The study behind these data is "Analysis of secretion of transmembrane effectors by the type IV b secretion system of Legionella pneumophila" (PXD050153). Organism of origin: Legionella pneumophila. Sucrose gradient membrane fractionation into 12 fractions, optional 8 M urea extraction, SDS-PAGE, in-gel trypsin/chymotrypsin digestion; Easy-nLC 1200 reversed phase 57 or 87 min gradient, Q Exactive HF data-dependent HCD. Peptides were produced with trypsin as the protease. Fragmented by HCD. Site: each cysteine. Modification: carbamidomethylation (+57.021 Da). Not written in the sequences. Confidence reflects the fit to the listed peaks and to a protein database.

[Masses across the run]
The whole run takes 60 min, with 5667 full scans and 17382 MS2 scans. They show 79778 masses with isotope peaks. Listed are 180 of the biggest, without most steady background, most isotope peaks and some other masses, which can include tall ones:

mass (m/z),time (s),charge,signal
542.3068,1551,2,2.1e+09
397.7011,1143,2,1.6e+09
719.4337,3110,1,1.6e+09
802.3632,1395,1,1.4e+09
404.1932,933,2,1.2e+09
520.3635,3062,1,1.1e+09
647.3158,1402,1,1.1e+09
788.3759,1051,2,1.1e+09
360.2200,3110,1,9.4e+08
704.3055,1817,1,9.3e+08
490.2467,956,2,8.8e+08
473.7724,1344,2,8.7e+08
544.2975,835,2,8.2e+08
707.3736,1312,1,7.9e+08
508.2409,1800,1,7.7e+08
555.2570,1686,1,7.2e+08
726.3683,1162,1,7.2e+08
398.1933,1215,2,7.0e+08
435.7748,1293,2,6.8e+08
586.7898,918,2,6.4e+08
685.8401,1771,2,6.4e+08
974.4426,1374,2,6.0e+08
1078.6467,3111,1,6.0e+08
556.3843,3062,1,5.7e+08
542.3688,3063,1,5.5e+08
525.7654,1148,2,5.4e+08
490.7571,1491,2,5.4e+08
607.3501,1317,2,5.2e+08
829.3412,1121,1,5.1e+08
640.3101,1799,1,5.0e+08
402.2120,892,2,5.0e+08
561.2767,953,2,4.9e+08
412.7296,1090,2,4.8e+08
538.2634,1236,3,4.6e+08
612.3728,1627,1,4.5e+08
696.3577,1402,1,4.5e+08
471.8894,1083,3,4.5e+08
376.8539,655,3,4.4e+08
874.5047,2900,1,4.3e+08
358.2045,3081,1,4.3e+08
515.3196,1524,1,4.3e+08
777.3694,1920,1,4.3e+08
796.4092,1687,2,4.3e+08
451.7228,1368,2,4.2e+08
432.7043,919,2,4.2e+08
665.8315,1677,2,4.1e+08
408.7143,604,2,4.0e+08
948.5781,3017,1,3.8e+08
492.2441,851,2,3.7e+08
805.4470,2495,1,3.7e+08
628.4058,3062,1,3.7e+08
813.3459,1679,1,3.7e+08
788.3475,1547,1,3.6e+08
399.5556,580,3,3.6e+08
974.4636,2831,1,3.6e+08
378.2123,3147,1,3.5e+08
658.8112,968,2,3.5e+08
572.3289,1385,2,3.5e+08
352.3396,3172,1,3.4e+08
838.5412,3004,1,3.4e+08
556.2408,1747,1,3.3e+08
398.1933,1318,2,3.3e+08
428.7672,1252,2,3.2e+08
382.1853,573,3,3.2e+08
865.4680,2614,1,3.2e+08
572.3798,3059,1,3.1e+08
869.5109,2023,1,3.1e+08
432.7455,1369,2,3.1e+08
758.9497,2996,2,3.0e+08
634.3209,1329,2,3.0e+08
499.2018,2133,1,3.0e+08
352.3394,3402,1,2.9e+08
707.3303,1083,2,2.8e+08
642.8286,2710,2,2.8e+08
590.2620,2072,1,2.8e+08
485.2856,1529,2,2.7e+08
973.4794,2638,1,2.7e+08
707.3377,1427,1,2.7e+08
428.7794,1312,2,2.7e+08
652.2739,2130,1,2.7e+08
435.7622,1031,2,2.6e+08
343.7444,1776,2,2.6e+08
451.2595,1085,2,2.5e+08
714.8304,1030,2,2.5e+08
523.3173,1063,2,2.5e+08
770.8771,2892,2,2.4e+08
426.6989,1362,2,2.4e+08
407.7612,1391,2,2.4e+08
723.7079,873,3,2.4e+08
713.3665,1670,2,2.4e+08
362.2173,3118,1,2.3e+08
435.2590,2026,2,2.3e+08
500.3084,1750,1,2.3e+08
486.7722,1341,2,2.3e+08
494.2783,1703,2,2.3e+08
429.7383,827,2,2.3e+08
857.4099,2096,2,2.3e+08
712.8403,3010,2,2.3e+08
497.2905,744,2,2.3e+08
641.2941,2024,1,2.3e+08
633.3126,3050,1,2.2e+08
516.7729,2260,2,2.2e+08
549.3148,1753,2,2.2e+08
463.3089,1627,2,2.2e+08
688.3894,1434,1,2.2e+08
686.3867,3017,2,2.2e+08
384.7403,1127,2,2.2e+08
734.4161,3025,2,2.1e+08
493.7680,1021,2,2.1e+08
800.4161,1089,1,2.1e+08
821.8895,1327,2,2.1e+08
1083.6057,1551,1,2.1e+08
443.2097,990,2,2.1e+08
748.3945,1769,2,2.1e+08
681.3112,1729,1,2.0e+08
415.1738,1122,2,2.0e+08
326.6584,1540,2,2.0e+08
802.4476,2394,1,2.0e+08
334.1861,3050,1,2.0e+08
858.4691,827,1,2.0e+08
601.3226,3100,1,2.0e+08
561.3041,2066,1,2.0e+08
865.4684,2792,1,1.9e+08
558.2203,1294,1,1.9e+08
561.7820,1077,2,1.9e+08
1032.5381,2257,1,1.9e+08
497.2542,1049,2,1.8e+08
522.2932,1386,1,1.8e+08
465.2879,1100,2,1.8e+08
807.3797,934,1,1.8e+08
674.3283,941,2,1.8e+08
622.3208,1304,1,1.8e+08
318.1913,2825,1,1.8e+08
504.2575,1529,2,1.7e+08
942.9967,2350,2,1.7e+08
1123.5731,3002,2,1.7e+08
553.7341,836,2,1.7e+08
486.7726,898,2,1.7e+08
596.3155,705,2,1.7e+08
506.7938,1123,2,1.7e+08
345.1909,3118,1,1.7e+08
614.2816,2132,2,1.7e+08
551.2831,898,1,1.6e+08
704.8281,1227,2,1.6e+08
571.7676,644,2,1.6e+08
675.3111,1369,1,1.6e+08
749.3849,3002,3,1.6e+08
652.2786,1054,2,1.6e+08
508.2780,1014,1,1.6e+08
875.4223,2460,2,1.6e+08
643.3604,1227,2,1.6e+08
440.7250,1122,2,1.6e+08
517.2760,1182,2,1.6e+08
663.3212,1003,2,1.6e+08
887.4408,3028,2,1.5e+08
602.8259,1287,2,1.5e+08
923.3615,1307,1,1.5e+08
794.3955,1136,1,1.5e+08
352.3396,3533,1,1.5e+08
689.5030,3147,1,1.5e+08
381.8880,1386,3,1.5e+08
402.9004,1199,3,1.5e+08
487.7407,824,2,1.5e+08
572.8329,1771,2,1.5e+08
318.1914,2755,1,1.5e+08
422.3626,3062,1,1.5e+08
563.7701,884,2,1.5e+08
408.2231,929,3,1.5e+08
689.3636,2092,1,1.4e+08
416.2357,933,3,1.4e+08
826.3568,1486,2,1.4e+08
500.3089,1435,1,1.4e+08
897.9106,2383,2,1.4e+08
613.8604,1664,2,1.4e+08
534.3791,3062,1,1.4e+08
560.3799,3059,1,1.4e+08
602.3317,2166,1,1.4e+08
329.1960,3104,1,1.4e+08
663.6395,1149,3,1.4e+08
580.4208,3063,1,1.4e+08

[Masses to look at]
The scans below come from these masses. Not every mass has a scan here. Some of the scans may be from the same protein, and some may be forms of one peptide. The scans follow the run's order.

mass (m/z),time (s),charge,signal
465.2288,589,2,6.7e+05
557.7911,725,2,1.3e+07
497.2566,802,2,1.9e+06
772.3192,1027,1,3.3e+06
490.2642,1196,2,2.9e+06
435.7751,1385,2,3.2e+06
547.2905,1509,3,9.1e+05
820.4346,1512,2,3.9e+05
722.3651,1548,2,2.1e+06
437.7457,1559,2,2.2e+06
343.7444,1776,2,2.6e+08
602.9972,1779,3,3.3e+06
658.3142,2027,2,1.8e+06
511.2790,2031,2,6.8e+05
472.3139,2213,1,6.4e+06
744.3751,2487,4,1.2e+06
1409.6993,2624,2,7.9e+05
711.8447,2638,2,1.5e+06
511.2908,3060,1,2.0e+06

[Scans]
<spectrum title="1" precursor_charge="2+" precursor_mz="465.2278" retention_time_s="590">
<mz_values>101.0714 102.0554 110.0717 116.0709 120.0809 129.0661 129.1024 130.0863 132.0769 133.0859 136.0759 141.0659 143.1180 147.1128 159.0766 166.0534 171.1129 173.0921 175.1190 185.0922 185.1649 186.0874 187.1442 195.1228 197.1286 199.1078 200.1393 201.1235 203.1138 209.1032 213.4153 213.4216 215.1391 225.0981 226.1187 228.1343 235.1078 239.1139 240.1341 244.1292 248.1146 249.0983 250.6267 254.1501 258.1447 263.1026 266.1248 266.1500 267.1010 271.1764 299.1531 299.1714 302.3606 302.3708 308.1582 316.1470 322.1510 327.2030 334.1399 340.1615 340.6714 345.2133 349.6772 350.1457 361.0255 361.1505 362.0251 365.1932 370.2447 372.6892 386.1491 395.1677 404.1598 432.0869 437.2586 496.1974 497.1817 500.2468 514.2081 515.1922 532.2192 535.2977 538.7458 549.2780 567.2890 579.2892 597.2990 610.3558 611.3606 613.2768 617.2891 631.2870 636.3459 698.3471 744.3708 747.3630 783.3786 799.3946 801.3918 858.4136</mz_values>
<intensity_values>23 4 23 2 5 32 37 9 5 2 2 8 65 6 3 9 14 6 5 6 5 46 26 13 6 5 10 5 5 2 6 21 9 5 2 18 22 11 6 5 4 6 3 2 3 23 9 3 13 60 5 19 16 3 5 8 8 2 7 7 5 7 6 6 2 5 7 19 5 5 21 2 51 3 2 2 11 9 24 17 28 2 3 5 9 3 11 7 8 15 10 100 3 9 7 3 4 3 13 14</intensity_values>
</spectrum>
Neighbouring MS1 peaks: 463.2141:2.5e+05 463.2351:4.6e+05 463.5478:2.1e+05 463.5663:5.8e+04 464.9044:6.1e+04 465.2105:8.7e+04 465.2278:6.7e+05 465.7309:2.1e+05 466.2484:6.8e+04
Likeliest peptide: AGGIVQHTM(+15.99) 99%
From: Large ribosomal subunit protein bL25 (rplY, Q5ZS67)
Annotated peaks:
mz,ion
101.0714,a2
102.0554,y1-CH4SO
110.0717,immonium H
129.0661,b2
143.1180,internal GI-CO
166.0534,y1
171.1129,internal GI
186.0874,b3
200.1393,internal VQ-CO
228.1343,internal VQ
239.1139,internal HT
266.1248,internal QH
267.1010,y2
271.1764,a4
299.1714,b4
316.1470,y5++
327.2030,internal GGIV
340.1615,y3-CH4SO
365.1932,internal VQH
372.6892,y6++
386.1491,y3-H2O
404.1598,y3
514.2081,y4-H2O
515.1922,y4-NH3
532.2192,y4
567.2890,y5-CH4SO
613.2768,y5-H2O
631.2870,y5
744.3708,y6
783.3786,y7-H2O
801.3918,y7
858.4136,y8

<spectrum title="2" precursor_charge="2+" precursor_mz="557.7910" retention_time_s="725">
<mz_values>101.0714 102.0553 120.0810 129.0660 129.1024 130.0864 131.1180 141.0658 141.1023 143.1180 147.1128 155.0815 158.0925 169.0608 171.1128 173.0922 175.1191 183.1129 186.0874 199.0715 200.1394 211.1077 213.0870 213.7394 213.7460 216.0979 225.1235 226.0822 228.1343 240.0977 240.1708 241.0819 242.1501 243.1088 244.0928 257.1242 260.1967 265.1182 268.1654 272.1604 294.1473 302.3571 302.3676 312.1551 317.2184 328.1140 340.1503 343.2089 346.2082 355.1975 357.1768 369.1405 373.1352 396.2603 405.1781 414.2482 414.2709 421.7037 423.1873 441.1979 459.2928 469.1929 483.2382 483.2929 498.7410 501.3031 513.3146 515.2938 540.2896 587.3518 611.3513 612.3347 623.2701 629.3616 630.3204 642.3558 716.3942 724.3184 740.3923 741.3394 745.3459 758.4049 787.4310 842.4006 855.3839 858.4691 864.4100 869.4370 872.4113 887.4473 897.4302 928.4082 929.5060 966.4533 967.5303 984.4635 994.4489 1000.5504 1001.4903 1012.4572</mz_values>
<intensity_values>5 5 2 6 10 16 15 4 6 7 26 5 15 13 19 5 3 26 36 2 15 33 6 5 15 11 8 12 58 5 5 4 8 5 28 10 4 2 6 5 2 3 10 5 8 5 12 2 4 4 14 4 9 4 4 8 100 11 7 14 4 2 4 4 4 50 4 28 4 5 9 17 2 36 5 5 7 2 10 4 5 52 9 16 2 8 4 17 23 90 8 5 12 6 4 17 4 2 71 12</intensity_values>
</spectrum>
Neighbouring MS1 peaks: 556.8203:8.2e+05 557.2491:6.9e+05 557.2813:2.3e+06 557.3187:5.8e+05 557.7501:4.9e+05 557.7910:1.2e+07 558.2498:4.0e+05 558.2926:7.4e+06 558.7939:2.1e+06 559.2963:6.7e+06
Likeliest peptide: INEEQSPGIK 99%
From: Large ribosomal subunit protein bL25 (rplY, Q5ZS67)
Annotated peaks:
mz,ion
101.0714,immonium Q
102.0553,immonium E
129.1024,y1-H2O
130.0864,y1-NH3
143.1180,internal GI-CO
147.1128,y1
155.0815,internal PG
171.1128,internal GI
200.1394,a2
211.1077,b2-NH3
216.0979,internal QS
226.0822,internal NE-H2O
228.1343,b2
242.1501,y5-H2O++
244.0928,internal NE
260.1967,y2
268.1654,internal PGI
317.2184,y3
340.1503,b3-NH3
355.1975,internal SPGI
357.1768,b3
373.1352,internal NEE
396.2603,y4-H2O
414.2709,y4
469.1929,b4-NH3
483.2929,y5-H2O
501.3031,y5
611.3513,y6-H2O
612.3347,y6-NH3
629.3616,y6
740.3923,y7-H2O
758.4049,y7
855.3839,b8
869.4370,y8-H2O
887.4473,y8
984.4635,y9-NH3
1001.4903,y9

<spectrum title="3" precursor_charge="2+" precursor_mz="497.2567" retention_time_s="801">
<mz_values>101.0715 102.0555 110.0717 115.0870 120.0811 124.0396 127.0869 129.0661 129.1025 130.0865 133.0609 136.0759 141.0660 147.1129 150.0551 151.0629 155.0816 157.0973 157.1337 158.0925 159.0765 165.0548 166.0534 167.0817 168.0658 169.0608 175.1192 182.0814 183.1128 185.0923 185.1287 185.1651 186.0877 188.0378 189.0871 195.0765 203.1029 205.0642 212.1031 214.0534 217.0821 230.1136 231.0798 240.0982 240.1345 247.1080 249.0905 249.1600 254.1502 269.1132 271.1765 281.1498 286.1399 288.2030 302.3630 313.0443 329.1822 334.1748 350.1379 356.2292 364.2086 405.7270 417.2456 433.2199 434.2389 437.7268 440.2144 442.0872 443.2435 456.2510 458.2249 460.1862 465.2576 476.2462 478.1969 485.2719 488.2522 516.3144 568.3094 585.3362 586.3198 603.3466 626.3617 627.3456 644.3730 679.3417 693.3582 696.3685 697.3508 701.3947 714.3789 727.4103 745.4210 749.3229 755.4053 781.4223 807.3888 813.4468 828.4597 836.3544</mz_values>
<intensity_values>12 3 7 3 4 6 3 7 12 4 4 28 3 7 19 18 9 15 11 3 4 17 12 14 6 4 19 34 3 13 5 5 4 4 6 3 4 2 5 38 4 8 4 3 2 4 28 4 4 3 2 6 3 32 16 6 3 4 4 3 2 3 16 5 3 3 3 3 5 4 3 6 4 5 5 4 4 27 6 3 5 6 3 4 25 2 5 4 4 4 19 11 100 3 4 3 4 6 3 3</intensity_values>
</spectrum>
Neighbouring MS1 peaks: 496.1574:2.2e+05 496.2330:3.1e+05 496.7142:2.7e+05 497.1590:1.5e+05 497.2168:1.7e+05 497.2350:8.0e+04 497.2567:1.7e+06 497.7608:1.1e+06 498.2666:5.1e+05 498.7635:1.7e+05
Likeliest peptide: TM(+15.99)TQVEIR 99%
From: Large ribosomal subunit protein bL25 (rplY, Q5ZS67)
Annotated peaks:
mz,ion
101.0715,immonium Q
102.0555,immonium E
158.0925,y1-NH3
175.1192,y1
185.0923,b2-CH4SO
231.0798,b2-H2O
249.0905,b2
271.1765,y2-NH3
286.1399,b3-CH4SO
288.2030,y2
329.1822,internal TQV
350.1379,b3
364.2086,y6-H2O++
417.2456,y3
437.7268,y7-H2O++
458.2249,internal TQVE
460.1862,b4-H2O
465.2576,p-CH4SO++
478.1969,b4
488.2522,p-H2O++
516.3144,y4
626.3617,y5-H2O
627.3456,y5-NH3
644.3730,y5
727.4103,y6-H2O
745.4210,y6
828.4597,y7-CH4SO

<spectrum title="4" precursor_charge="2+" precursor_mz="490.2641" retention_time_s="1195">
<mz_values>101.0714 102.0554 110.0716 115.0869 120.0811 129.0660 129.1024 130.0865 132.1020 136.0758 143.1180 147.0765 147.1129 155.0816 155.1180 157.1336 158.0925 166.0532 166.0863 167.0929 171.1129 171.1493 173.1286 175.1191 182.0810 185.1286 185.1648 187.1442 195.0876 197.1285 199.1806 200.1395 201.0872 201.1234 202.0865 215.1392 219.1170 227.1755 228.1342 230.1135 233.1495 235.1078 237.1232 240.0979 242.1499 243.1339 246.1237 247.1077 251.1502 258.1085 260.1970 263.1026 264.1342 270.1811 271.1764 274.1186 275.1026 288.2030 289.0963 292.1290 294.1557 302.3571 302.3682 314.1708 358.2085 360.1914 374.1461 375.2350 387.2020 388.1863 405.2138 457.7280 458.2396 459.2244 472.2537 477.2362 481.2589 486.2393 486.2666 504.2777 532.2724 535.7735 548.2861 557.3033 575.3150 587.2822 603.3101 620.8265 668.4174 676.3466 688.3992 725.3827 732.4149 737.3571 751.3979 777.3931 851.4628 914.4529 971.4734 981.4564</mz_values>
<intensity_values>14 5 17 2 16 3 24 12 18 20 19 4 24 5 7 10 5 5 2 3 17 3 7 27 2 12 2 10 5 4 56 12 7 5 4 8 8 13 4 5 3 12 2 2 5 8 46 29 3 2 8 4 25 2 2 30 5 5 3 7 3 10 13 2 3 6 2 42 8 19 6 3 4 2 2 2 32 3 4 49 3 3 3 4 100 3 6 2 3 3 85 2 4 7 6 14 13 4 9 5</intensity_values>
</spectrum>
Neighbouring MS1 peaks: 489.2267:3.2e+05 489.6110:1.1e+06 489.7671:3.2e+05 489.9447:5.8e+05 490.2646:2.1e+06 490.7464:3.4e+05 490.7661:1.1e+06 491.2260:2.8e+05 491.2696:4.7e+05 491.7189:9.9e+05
Likeliest peptide: QYLAESIR 99%
From: Ubiquinone/menaquinone biosynthesis C-methyltransferase UbiE (ubiE, Q5ZRH9)
Annotated peaks:
mz,ion
101.0714,a1
102.0554,immonium E
136.0758,immonium Y
157.1336,internal LA-CO
158.0925,y1-NH3
173.1286,internal SI-CO
175.1191,y1
185.1286,internal LA
201.0872,internal AE
201.1234,internal SI
264.1342,a2
271.1764,y2-NH3
274.1186,b2-H2O
275.1026,b2-NH3
288.2030,y2
292.1290,b2
314.1708,internal LAE
358.2085,y3-NH3
375.2350,y3
387.2020,b3-H2O
388.1863,b3-NH3
405.2138,b3
458.2396,b4-H2O
459.2244,b4-NH3
477.2362,internal YLAE
481.2589,p-H2O++
486.2666,y4-H2O
504.2777,y4
557.3033,y5-H2O
575.3150,y5
587.2822,b5-H2O
688.3992,y6
851.4628,y7

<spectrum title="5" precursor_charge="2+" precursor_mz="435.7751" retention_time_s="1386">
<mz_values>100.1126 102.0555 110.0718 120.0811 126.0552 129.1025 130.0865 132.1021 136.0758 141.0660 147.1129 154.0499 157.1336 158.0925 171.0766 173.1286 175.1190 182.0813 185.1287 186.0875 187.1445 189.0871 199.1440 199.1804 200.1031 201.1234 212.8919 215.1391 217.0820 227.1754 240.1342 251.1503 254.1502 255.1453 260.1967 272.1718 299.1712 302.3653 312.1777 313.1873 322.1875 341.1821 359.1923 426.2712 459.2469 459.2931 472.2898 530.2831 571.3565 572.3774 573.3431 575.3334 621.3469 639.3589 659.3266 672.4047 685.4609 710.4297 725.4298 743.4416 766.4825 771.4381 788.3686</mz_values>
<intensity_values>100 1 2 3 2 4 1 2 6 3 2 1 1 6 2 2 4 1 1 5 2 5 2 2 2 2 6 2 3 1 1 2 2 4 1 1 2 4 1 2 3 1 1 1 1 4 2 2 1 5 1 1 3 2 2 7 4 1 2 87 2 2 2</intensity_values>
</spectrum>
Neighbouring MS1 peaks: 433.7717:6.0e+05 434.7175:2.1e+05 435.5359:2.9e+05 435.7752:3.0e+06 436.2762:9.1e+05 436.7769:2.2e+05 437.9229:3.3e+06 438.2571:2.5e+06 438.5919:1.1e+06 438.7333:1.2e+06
Likeliest peptide: NALIAQIK 75%; or other 25%
From: Uncharacterized protein (lpg0642, Q5ZXT9), if the peptide is right
Annotated peaks:
mz,ion
129.1025,y1-H2O
130.0865,y1-NH3
147.1129,y1
158.0925,a2
186.0875,b2
260.1967,y2
299.1712,b3
459.2931,y4
572.3774,y5
685.4609,y6

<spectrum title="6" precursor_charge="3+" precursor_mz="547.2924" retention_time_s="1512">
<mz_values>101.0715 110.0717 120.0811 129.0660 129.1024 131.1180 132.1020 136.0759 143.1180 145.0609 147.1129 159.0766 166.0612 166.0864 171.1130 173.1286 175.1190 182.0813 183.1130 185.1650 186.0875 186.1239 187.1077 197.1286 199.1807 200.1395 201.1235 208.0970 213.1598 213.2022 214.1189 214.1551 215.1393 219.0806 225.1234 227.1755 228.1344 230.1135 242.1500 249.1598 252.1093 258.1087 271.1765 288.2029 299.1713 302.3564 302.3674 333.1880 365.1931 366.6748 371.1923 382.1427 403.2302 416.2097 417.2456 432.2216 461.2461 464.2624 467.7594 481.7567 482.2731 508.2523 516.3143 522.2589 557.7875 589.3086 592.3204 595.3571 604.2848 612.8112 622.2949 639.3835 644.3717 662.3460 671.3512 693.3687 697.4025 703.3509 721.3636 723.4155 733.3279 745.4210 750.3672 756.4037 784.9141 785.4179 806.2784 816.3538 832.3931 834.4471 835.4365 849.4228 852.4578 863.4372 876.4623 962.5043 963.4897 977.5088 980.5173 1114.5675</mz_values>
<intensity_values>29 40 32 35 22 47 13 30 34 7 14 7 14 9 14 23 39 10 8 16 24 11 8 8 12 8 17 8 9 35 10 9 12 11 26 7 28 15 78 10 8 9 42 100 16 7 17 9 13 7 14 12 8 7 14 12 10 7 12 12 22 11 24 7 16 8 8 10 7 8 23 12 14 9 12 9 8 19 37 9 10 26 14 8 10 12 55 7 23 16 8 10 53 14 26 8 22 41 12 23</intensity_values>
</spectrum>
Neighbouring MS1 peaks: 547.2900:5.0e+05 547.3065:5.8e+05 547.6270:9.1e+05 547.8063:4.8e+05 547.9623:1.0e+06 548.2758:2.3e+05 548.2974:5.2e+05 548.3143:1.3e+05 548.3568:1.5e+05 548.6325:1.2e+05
Against scan 3, the neutral mass is about 646.36 Da heavier. The peaks in common include that scan's y1, y2, y3, y4, y5 and y6.
Likeliest peptide: AGGIVQHTMTQVEIR 99%
From: Large ribosomal subunit protein bL25 (rplY, Q5ZS67)
Annotated peaks:
mz,ion
101.0715,a2
110.0717,immonium H
129.0660,b2
175.1190,y1
186.0875,b3
228.1344,internal GGI
271.1765,y2-NH3
288.2029,y2
299.1713,b4
365.1931,internal VQH
417.2456,y3
516.3143,y4
557.7875,y9++
612.8112,y10-H2O++
644.3717,y5
662.3460,y11-H2O++
671.3512,y11++
745.4210,y6
756.4037,y13++
784.9141,y14++
785.4179,y14++ isotope
876.4623,y7
977.5088,y8
1114.5675,y9

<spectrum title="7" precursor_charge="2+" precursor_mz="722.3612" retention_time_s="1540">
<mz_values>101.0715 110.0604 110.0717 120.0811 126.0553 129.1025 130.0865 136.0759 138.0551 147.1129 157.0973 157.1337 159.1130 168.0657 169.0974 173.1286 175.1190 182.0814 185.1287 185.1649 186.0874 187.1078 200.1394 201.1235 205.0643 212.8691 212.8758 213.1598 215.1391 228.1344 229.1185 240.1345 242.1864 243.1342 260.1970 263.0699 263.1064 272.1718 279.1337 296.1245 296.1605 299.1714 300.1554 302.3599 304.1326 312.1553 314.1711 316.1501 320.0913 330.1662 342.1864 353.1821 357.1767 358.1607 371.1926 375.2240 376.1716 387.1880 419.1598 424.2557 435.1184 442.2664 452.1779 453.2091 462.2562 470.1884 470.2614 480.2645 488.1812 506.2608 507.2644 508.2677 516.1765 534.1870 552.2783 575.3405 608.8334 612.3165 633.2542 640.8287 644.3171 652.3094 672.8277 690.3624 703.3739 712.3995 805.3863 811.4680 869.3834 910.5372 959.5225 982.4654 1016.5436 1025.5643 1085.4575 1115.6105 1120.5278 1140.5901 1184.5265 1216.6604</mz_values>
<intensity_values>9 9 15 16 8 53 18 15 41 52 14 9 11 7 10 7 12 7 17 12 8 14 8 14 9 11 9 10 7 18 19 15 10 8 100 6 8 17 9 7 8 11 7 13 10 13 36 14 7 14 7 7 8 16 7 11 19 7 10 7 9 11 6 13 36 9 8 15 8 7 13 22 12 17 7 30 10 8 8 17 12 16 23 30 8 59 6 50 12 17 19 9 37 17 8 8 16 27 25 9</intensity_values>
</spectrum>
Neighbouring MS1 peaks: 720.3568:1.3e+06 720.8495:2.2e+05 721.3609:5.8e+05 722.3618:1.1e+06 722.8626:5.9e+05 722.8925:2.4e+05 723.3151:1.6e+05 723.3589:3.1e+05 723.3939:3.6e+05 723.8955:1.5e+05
Likeliest peptide: VGM(+15.99)DDVVHLSDLK 99%
From: Large ribosomal subunit protein bL25 (rplY, Q5ZS67)
Annotated peaks:
mz,ion
110.0717,immonium H
129.1025,a2
130.0865,y1-NH3
147.1129,y1
157.0973,b2
173.1286,internal LS-CO
201.1235,internal LS
205.0643,internal GM(+15.99)
229.1185,internal DL
240.1345,b3-CH4SO
242.1864,y2-H2O
260.1970,y2
263.0699,internal M(+15.99)D
304.1326,b3
314.1711,internal DVV
316.1501,internal LSD
320.0913,internal GM(+15.99)D
375.2240,y3
419.1598,b4
435.1184,internal GM(+15.99)DD
453.2091,internal HLSD
462.2562,y4
470.1884,b5-CH4SO
516.1765,b5-H2O
534.1870,b5
575.3405,y5
612.3165,y11-CH4SO++
633.2542,b6
640.8287,y12-CH4SO++
644.3171,y11++
672.8277,y12++
690.3624,p-CH4SO++
712.3995,y6
805.3863,b8-CH4SO
811.4680,y7
869.3834,b8
910.5372,y8
982.4654,b9
1025.5643,y9
1120.5278,b11-CH4SO
1140.5901,y10
1184.5265,b11

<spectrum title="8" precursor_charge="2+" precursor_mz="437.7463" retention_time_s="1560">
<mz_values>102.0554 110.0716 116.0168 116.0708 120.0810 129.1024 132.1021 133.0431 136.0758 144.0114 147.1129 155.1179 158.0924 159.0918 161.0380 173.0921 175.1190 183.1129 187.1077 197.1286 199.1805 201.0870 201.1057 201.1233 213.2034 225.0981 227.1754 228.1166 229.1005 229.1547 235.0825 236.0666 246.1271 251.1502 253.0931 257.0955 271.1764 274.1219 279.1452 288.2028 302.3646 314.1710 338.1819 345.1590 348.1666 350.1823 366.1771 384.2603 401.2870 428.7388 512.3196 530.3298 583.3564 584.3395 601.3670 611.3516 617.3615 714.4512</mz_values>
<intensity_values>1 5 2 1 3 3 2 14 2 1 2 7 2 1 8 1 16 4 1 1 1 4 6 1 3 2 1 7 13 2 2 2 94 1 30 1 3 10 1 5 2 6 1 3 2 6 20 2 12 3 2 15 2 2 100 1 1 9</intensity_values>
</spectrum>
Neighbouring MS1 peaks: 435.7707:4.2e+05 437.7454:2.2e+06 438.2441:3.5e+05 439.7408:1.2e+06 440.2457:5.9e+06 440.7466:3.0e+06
Likeliest peptide: LCAELLR 70%; or CLAELLR 30%
These differ by one swap of neighbours.
From: GTPase Era (era, A0AAN5T060), if the peptide is right
Annotated peaks (first sequence):
mz,ion
102.0554,immonium E
133.0431,immonium C(cam)
158.0924,y1-NH3
173.0921,internal AE-CO
175.1190,y1
199.1805,internal LL-CO
201.0870,internal AE
227.1754,internal LL
246.1271,a2
271.1764,y2-NH3
274.1219,b2
288.2028,y2
314.1710,internal AEL
345.1590,b3
384.2603,y3-NH3
401.2870,y3
428.7388,p-H2O++
512.3196,y4-H2O
530.3298,y4
583.3564,y5-H2O
584.3395,y5-NH3
601.3670,y5

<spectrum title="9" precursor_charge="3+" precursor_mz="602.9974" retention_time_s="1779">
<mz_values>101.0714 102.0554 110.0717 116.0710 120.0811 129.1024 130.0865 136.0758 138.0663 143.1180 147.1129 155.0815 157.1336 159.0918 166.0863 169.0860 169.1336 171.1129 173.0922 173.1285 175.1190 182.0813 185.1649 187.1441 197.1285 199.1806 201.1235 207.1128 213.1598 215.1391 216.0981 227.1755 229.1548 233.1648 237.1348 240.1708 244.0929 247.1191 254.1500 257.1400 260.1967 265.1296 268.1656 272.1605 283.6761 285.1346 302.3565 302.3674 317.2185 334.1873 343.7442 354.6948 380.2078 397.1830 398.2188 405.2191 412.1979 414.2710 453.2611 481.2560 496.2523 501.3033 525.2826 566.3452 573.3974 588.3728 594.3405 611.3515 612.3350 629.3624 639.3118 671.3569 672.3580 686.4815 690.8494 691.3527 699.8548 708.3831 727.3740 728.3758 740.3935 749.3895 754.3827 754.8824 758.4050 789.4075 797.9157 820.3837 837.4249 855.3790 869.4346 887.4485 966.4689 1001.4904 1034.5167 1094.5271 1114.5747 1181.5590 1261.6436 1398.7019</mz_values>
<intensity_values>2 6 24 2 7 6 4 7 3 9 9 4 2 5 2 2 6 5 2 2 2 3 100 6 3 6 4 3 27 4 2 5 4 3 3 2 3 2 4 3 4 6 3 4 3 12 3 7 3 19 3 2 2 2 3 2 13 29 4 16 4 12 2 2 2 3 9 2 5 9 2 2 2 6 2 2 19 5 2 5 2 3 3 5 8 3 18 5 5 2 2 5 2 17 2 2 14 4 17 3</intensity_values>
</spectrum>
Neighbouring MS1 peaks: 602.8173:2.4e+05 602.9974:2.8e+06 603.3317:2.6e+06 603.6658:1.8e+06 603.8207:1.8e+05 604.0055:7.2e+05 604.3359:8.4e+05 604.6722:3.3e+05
Against scan 2, the neutral mass is about 692.40 Da heavier. Shared peaks include scan 2's y2, y3, y4, y5, y6, y7, y8 and y9.
Likeliest peptide: LVPVHFINEEQSPGIK 99%
From: Large ribosomal subunit protein bL25 (rplY, Q5ZS67)
Annotated peaks:
mz,ion
101.0714,immonium Q
102.0554,immonium E
110.0717,immonium H
120.0811,immonium F
129.1024,y1-H2O
130.0865,y1-NH3
143.1180,internal GI-CO
147.1129,y1
155.0815,internal PG
169.1336,internal VP-CO
171.1129,internal GI
185.1649,a2
197.1285,internal VP
213.1598,b2
216.0981,internal QS
237.1348,internal VH
244.0929,internal NE
257.1400,internal HF-CO
260.1967,y2
268.1656,internal PGI
285.1346,internal HF
317.2185,y3
334.1873,internal PVH
398.2188,internal HFI
414.2710,y4
481.2560,internal PVHF
501.3033,y5
594.3405,internal PVHFI
611.3515,y6-H2O
612.3350,y6-NH3
629.3624,y6
690.8494,y12-H2O++
691.3527,y12-H2O++ isotope
699.8548,y12++
708.3831,internal PVHFIN
740.3935,y7-H2O
749.3895,y13++
758.4050,y7
789.4075,y14-NH3++
797.9157,y14++
869.4346,y8-H2O
887.4485,y8
1001.4904,y9
1114.5747,y10
1261.6436,y11
1398.7019,y12

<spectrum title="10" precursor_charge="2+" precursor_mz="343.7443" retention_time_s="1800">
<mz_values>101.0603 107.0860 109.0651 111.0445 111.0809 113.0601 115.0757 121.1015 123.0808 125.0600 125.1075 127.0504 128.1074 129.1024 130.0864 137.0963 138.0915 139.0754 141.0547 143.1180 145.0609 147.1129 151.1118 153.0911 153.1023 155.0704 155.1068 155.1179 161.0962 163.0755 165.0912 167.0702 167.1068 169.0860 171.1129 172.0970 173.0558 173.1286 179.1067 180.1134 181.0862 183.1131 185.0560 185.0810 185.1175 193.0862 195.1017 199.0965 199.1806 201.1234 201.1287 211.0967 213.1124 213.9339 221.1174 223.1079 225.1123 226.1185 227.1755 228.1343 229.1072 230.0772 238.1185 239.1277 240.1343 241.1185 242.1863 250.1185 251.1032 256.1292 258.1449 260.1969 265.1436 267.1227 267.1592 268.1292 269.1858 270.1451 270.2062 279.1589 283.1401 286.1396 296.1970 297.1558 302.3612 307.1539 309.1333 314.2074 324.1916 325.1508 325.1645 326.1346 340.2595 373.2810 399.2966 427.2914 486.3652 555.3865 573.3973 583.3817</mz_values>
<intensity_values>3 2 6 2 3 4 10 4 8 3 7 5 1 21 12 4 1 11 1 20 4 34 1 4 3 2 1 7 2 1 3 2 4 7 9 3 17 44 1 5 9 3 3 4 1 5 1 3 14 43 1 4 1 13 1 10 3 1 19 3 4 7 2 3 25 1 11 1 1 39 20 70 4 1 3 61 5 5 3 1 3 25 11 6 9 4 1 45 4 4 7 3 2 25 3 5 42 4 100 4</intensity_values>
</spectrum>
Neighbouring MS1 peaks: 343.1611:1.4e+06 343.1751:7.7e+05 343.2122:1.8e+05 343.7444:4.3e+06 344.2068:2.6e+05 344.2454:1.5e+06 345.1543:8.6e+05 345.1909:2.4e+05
Likeliest peptide: no confident match

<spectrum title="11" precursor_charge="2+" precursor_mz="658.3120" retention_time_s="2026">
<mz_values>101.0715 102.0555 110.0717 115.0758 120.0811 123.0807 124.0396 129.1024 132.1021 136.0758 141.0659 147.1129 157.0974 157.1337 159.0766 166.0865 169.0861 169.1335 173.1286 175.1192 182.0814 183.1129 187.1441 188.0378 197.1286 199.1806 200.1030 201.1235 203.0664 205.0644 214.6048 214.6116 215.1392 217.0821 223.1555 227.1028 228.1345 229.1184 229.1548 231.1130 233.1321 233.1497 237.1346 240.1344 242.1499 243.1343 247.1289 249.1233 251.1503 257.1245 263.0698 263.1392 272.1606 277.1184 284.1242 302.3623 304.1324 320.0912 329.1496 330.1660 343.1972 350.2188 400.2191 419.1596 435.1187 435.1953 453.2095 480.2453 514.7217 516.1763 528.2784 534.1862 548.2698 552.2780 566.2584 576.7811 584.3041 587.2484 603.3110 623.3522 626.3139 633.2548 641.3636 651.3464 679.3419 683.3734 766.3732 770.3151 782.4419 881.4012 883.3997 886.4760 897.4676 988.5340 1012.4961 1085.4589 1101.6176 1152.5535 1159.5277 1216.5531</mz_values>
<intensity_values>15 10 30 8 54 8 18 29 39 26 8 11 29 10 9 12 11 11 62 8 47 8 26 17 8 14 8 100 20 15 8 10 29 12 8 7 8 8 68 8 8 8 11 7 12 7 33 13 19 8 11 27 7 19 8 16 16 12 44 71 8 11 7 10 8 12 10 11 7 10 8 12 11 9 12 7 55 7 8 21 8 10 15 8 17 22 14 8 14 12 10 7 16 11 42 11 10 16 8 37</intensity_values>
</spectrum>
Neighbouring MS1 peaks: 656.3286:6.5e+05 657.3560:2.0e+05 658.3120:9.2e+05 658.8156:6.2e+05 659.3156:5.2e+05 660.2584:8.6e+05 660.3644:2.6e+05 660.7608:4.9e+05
Relative to scan 7, this peptide measures about 128.10 Da lighter. Shared peaks include scan 7's b2, b3, b4, b5 and b6. Shifted by that mass: scan 7's y2 to 132.1021 (y1 here), y3 to 247.1289 (y2 here), y6 to 584.3041 (y5 here), y7 to 683.3734 (y6 here), y8 to 782.4419 (y7 here).
Likeliest peptide: VGM(+15.99)DDVVHLSDL 99%
From: Large ribosomal subunit protein bL25 (rplY, Q5ZS67)
Annotated peaks:
mz,ion
110.0717,immonium H
129.1024,a2
132.1021,y1
157.0974,b2
229.1184,y2-H2O
240.1344,b3-CH4SO
247.1289,y2
304.1324,b3
320.0912,internal GM(+15.99)D
350.2188,internal VHL
419.1596,b4
435.1187,internal GM(+15.99)DD
435.1953,b8++
453.2095,internal HLSD
516.1763,b5-H2O
534.1862,b5
584.3041,y5
626.3139,p-CH4SO++
633.2548,b6
683.3734,y6
782.4419,y7
897.4676,y8
1012.4961,y9
1152.5535,y11-CH4SO
1159.5277,y10
1216.5531,y11

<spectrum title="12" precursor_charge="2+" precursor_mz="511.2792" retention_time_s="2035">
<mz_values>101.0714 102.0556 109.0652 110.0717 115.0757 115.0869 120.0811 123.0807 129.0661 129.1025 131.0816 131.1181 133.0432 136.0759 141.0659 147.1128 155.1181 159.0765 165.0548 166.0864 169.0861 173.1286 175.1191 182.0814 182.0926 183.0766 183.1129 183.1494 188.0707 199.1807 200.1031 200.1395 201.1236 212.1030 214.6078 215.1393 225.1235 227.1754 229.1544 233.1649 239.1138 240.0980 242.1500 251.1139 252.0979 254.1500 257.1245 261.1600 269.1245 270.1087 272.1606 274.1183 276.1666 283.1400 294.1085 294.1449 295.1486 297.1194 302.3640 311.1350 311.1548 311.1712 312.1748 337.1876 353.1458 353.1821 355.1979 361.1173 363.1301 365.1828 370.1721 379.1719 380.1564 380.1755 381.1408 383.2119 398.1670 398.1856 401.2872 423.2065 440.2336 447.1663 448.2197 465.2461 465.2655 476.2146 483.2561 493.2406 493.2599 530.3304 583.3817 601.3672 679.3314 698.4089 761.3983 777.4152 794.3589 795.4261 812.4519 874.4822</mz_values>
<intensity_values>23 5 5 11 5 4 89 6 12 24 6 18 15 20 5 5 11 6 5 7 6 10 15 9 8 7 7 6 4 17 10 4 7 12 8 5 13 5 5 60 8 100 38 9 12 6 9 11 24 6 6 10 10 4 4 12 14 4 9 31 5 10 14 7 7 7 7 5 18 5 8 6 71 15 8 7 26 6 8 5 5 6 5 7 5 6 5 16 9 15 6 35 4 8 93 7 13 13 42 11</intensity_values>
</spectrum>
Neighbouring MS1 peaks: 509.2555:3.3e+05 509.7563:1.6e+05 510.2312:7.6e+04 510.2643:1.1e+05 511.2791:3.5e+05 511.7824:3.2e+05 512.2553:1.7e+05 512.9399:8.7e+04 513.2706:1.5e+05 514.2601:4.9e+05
Likeliest peptide: FLCAELLR 90%
From: GTPase Era (era, A0AAN5T060)
Annotated peaks:
mz,ion
102.0556,immonium E
120.0811,immonium F
133.0432,immonium C(cam)
175.1191,y1
233.1649,a2
261.1600,b2
361.1173,internal CAE
401.2872,y3
530.3304,y4
601.3672,y5
761.3983,y6
874.4822,y7

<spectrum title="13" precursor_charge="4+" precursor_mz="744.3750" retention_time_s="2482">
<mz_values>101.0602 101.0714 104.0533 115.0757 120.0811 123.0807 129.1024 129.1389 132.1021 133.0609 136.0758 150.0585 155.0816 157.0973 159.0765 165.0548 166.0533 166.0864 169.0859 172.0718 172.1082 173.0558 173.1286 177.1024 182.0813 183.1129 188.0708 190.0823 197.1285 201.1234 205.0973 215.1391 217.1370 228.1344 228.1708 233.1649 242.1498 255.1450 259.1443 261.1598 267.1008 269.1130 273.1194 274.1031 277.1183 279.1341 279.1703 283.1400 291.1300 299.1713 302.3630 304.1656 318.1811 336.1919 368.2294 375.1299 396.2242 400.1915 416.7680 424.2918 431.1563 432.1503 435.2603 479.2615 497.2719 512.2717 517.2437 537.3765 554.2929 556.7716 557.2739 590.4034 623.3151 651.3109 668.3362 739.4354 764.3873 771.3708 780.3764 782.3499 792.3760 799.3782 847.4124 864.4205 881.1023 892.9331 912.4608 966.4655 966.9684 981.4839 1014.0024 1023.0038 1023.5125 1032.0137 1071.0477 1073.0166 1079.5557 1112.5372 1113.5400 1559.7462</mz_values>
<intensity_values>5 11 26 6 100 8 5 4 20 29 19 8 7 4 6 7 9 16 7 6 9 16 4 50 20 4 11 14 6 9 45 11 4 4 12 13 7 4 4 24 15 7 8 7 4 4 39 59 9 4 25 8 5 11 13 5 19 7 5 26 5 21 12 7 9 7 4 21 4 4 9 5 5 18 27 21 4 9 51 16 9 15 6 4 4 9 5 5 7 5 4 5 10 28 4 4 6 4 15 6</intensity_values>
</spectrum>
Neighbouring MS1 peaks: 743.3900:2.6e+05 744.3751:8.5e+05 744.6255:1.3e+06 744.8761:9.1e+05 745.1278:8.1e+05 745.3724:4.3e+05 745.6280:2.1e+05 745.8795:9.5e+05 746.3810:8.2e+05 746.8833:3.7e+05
Likeliest peptide: not identified

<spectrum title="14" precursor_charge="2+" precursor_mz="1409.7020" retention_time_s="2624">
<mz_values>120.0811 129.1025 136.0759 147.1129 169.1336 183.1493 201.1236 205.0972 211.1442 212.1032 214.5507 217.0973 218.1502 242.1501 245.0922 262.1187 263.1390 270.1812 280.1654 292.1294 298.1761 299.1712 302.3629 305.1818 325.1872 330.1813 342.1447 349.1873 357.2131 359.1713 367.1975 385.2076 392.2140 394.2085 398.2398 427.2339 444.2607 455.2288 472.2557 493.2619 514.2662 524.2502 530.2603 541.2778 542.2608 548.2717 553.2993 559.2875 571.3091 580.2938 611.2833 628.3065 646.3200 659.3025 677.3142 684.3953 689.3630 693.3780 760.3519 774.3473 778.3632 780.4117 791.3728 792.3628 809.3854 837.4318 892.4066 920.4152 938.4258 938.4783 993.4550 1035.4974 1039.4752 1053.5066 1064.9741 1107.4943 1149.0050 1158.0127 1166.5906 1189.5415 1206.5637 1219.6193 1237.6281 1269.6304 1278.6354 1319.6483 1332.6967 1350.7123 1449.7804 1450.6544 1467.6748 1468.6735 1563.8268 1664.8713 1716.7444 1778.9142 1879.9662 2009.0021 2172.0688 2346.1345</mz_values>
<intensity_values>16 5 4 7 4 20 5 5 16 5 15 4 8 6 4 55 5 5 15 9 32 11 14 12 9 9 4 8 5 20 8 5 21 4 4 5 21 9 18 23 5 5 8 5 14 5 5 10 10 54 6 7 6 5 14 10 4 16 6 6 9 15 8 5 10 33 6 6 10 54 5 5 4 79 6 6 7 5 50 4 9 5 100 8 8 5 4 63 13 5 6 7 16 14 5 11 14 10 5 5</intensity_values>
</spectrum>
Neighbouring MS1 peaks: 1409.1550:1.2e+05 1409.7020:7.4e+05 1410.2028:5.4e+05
Likeliest peptide: no confident match

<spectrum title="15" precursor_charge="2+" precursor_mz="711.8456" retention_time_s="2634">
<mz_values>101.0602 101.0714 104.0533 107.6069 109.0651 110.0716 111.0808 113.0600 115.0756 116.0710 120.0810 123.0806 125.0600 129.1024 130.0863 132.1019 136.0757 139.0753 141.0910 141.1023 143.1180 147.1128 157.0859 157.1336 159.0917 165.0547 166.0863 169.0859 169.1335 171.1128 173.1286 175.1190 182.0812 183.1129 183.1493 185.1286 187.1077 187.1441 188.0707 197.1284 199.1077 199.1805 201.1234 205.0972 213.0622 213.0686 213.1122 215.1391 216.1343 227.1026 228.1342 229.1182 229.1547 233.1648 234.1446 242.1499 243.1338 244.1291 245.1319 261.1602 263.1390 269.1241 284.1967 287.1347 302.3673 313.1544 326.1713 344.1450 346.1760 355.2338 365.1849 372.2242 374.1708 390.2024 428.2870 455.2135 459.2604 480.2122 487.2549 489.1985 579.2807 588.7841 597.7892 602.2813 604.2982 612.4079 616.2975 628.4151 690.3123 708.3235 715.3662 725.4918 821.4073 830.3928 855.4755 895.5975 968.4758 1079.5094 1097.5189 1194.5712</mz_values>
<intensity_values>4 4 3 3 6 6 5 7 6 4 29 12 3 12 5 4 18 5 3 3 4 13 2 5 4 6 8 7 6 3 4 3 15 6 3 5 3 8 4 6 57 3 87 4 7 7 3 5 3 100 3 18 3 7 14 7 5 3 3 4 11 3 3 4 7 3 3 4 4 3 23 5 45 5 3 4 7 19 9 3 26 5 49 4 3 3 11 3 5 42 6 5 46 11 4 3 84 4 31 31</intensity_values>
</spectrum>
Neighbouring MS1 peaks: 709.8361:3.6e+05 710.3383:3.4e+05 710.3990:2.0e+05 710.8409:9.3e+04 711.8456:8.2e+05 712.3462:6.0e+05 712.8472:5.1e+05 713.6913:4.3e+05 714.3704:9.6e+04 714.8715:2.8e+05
Likeliest peptide: DLPEFIEVDMSK 99%
From: Large ribosomal subunit protein bL25 (rplY, Q5ZS67)
Annotated peaks:
mz,ion
104.0533,immonium M
120.0810,immonium F
129.1024,y1-H2O
130.0863,y1-NH3
147.1128,y1
199.1077,internal PE-CO
201.1234,a2
215.1391,internal IE-CO
216.1343,y2-H2O
227.1026,internal PE
229.1182,b2
233.1648,internal FI-CO
234.1446,y2
243.1338,internal IE
261.1602,internal FI
326.1713,b3
344.1450,internal EVD
365.1849,y3
374.1708,internal PEF
390.2024,internal EFI
455.2135,b4
480.2122,y4
487.2549,internal LPEF
579.2807,y5
588.7841,y10-H2O++
597.7892,y10++
602.2813,b5
616.2975,internal PEFIE
690.3123,y6-H2O
708.3235,y6
715.3662,b6
821.4073,y7
968.4758,y8
1079.5094,y9-H2O
1097.5189,y9
1194.5712,y10

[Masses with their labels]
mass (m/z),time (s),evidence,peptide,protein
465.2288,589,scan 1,AGGIVQHTM(+15.99),rplY
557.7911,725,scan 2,INEEQSPGIK,rplY
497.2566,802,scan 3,TM(+15.99)TQVEIR,rplY
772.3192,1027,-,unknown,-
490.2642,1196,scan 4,QYLAESIR,ubiE
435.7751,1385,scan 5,NALIAQIK (uncertain),"Uncharacterized protein (Q5ZXT9), if the peptide is right"
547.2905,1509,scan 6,AGGIVQHTMTQVEIR,rplY
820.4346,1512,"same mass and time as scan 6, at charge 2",AGGIVQHTMTQVEIR,rplY
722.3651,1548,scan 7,VGM(+15.99)DDVVHLSDLK,rplY
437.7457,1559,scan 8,LCAELLR (uncertain),"era, if the peptide is right"
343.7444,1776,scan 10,unknown,-
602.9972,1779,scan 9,LVPVHFINEEQSPGIK,rplY
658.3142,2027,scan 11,VGM(+15.99)DDVVHLSDL,rplY
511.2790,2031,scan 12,FLCAELLR,era
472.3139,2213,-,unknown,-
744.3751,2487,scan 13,unknown,-
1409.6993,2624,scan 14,unknown,-
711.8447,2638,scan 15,DLPEFIEVDMSK,rplY
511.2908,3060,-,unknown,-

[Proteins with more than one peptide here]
- Scans 1, 2, 3, 6, 7, 9, 11 and 15: 8 peptides of Large ribosomal subunit protein bL25 (rplY, Q5ZS67). These scans cover residues 106-136 and 141-165 of its 219 residues.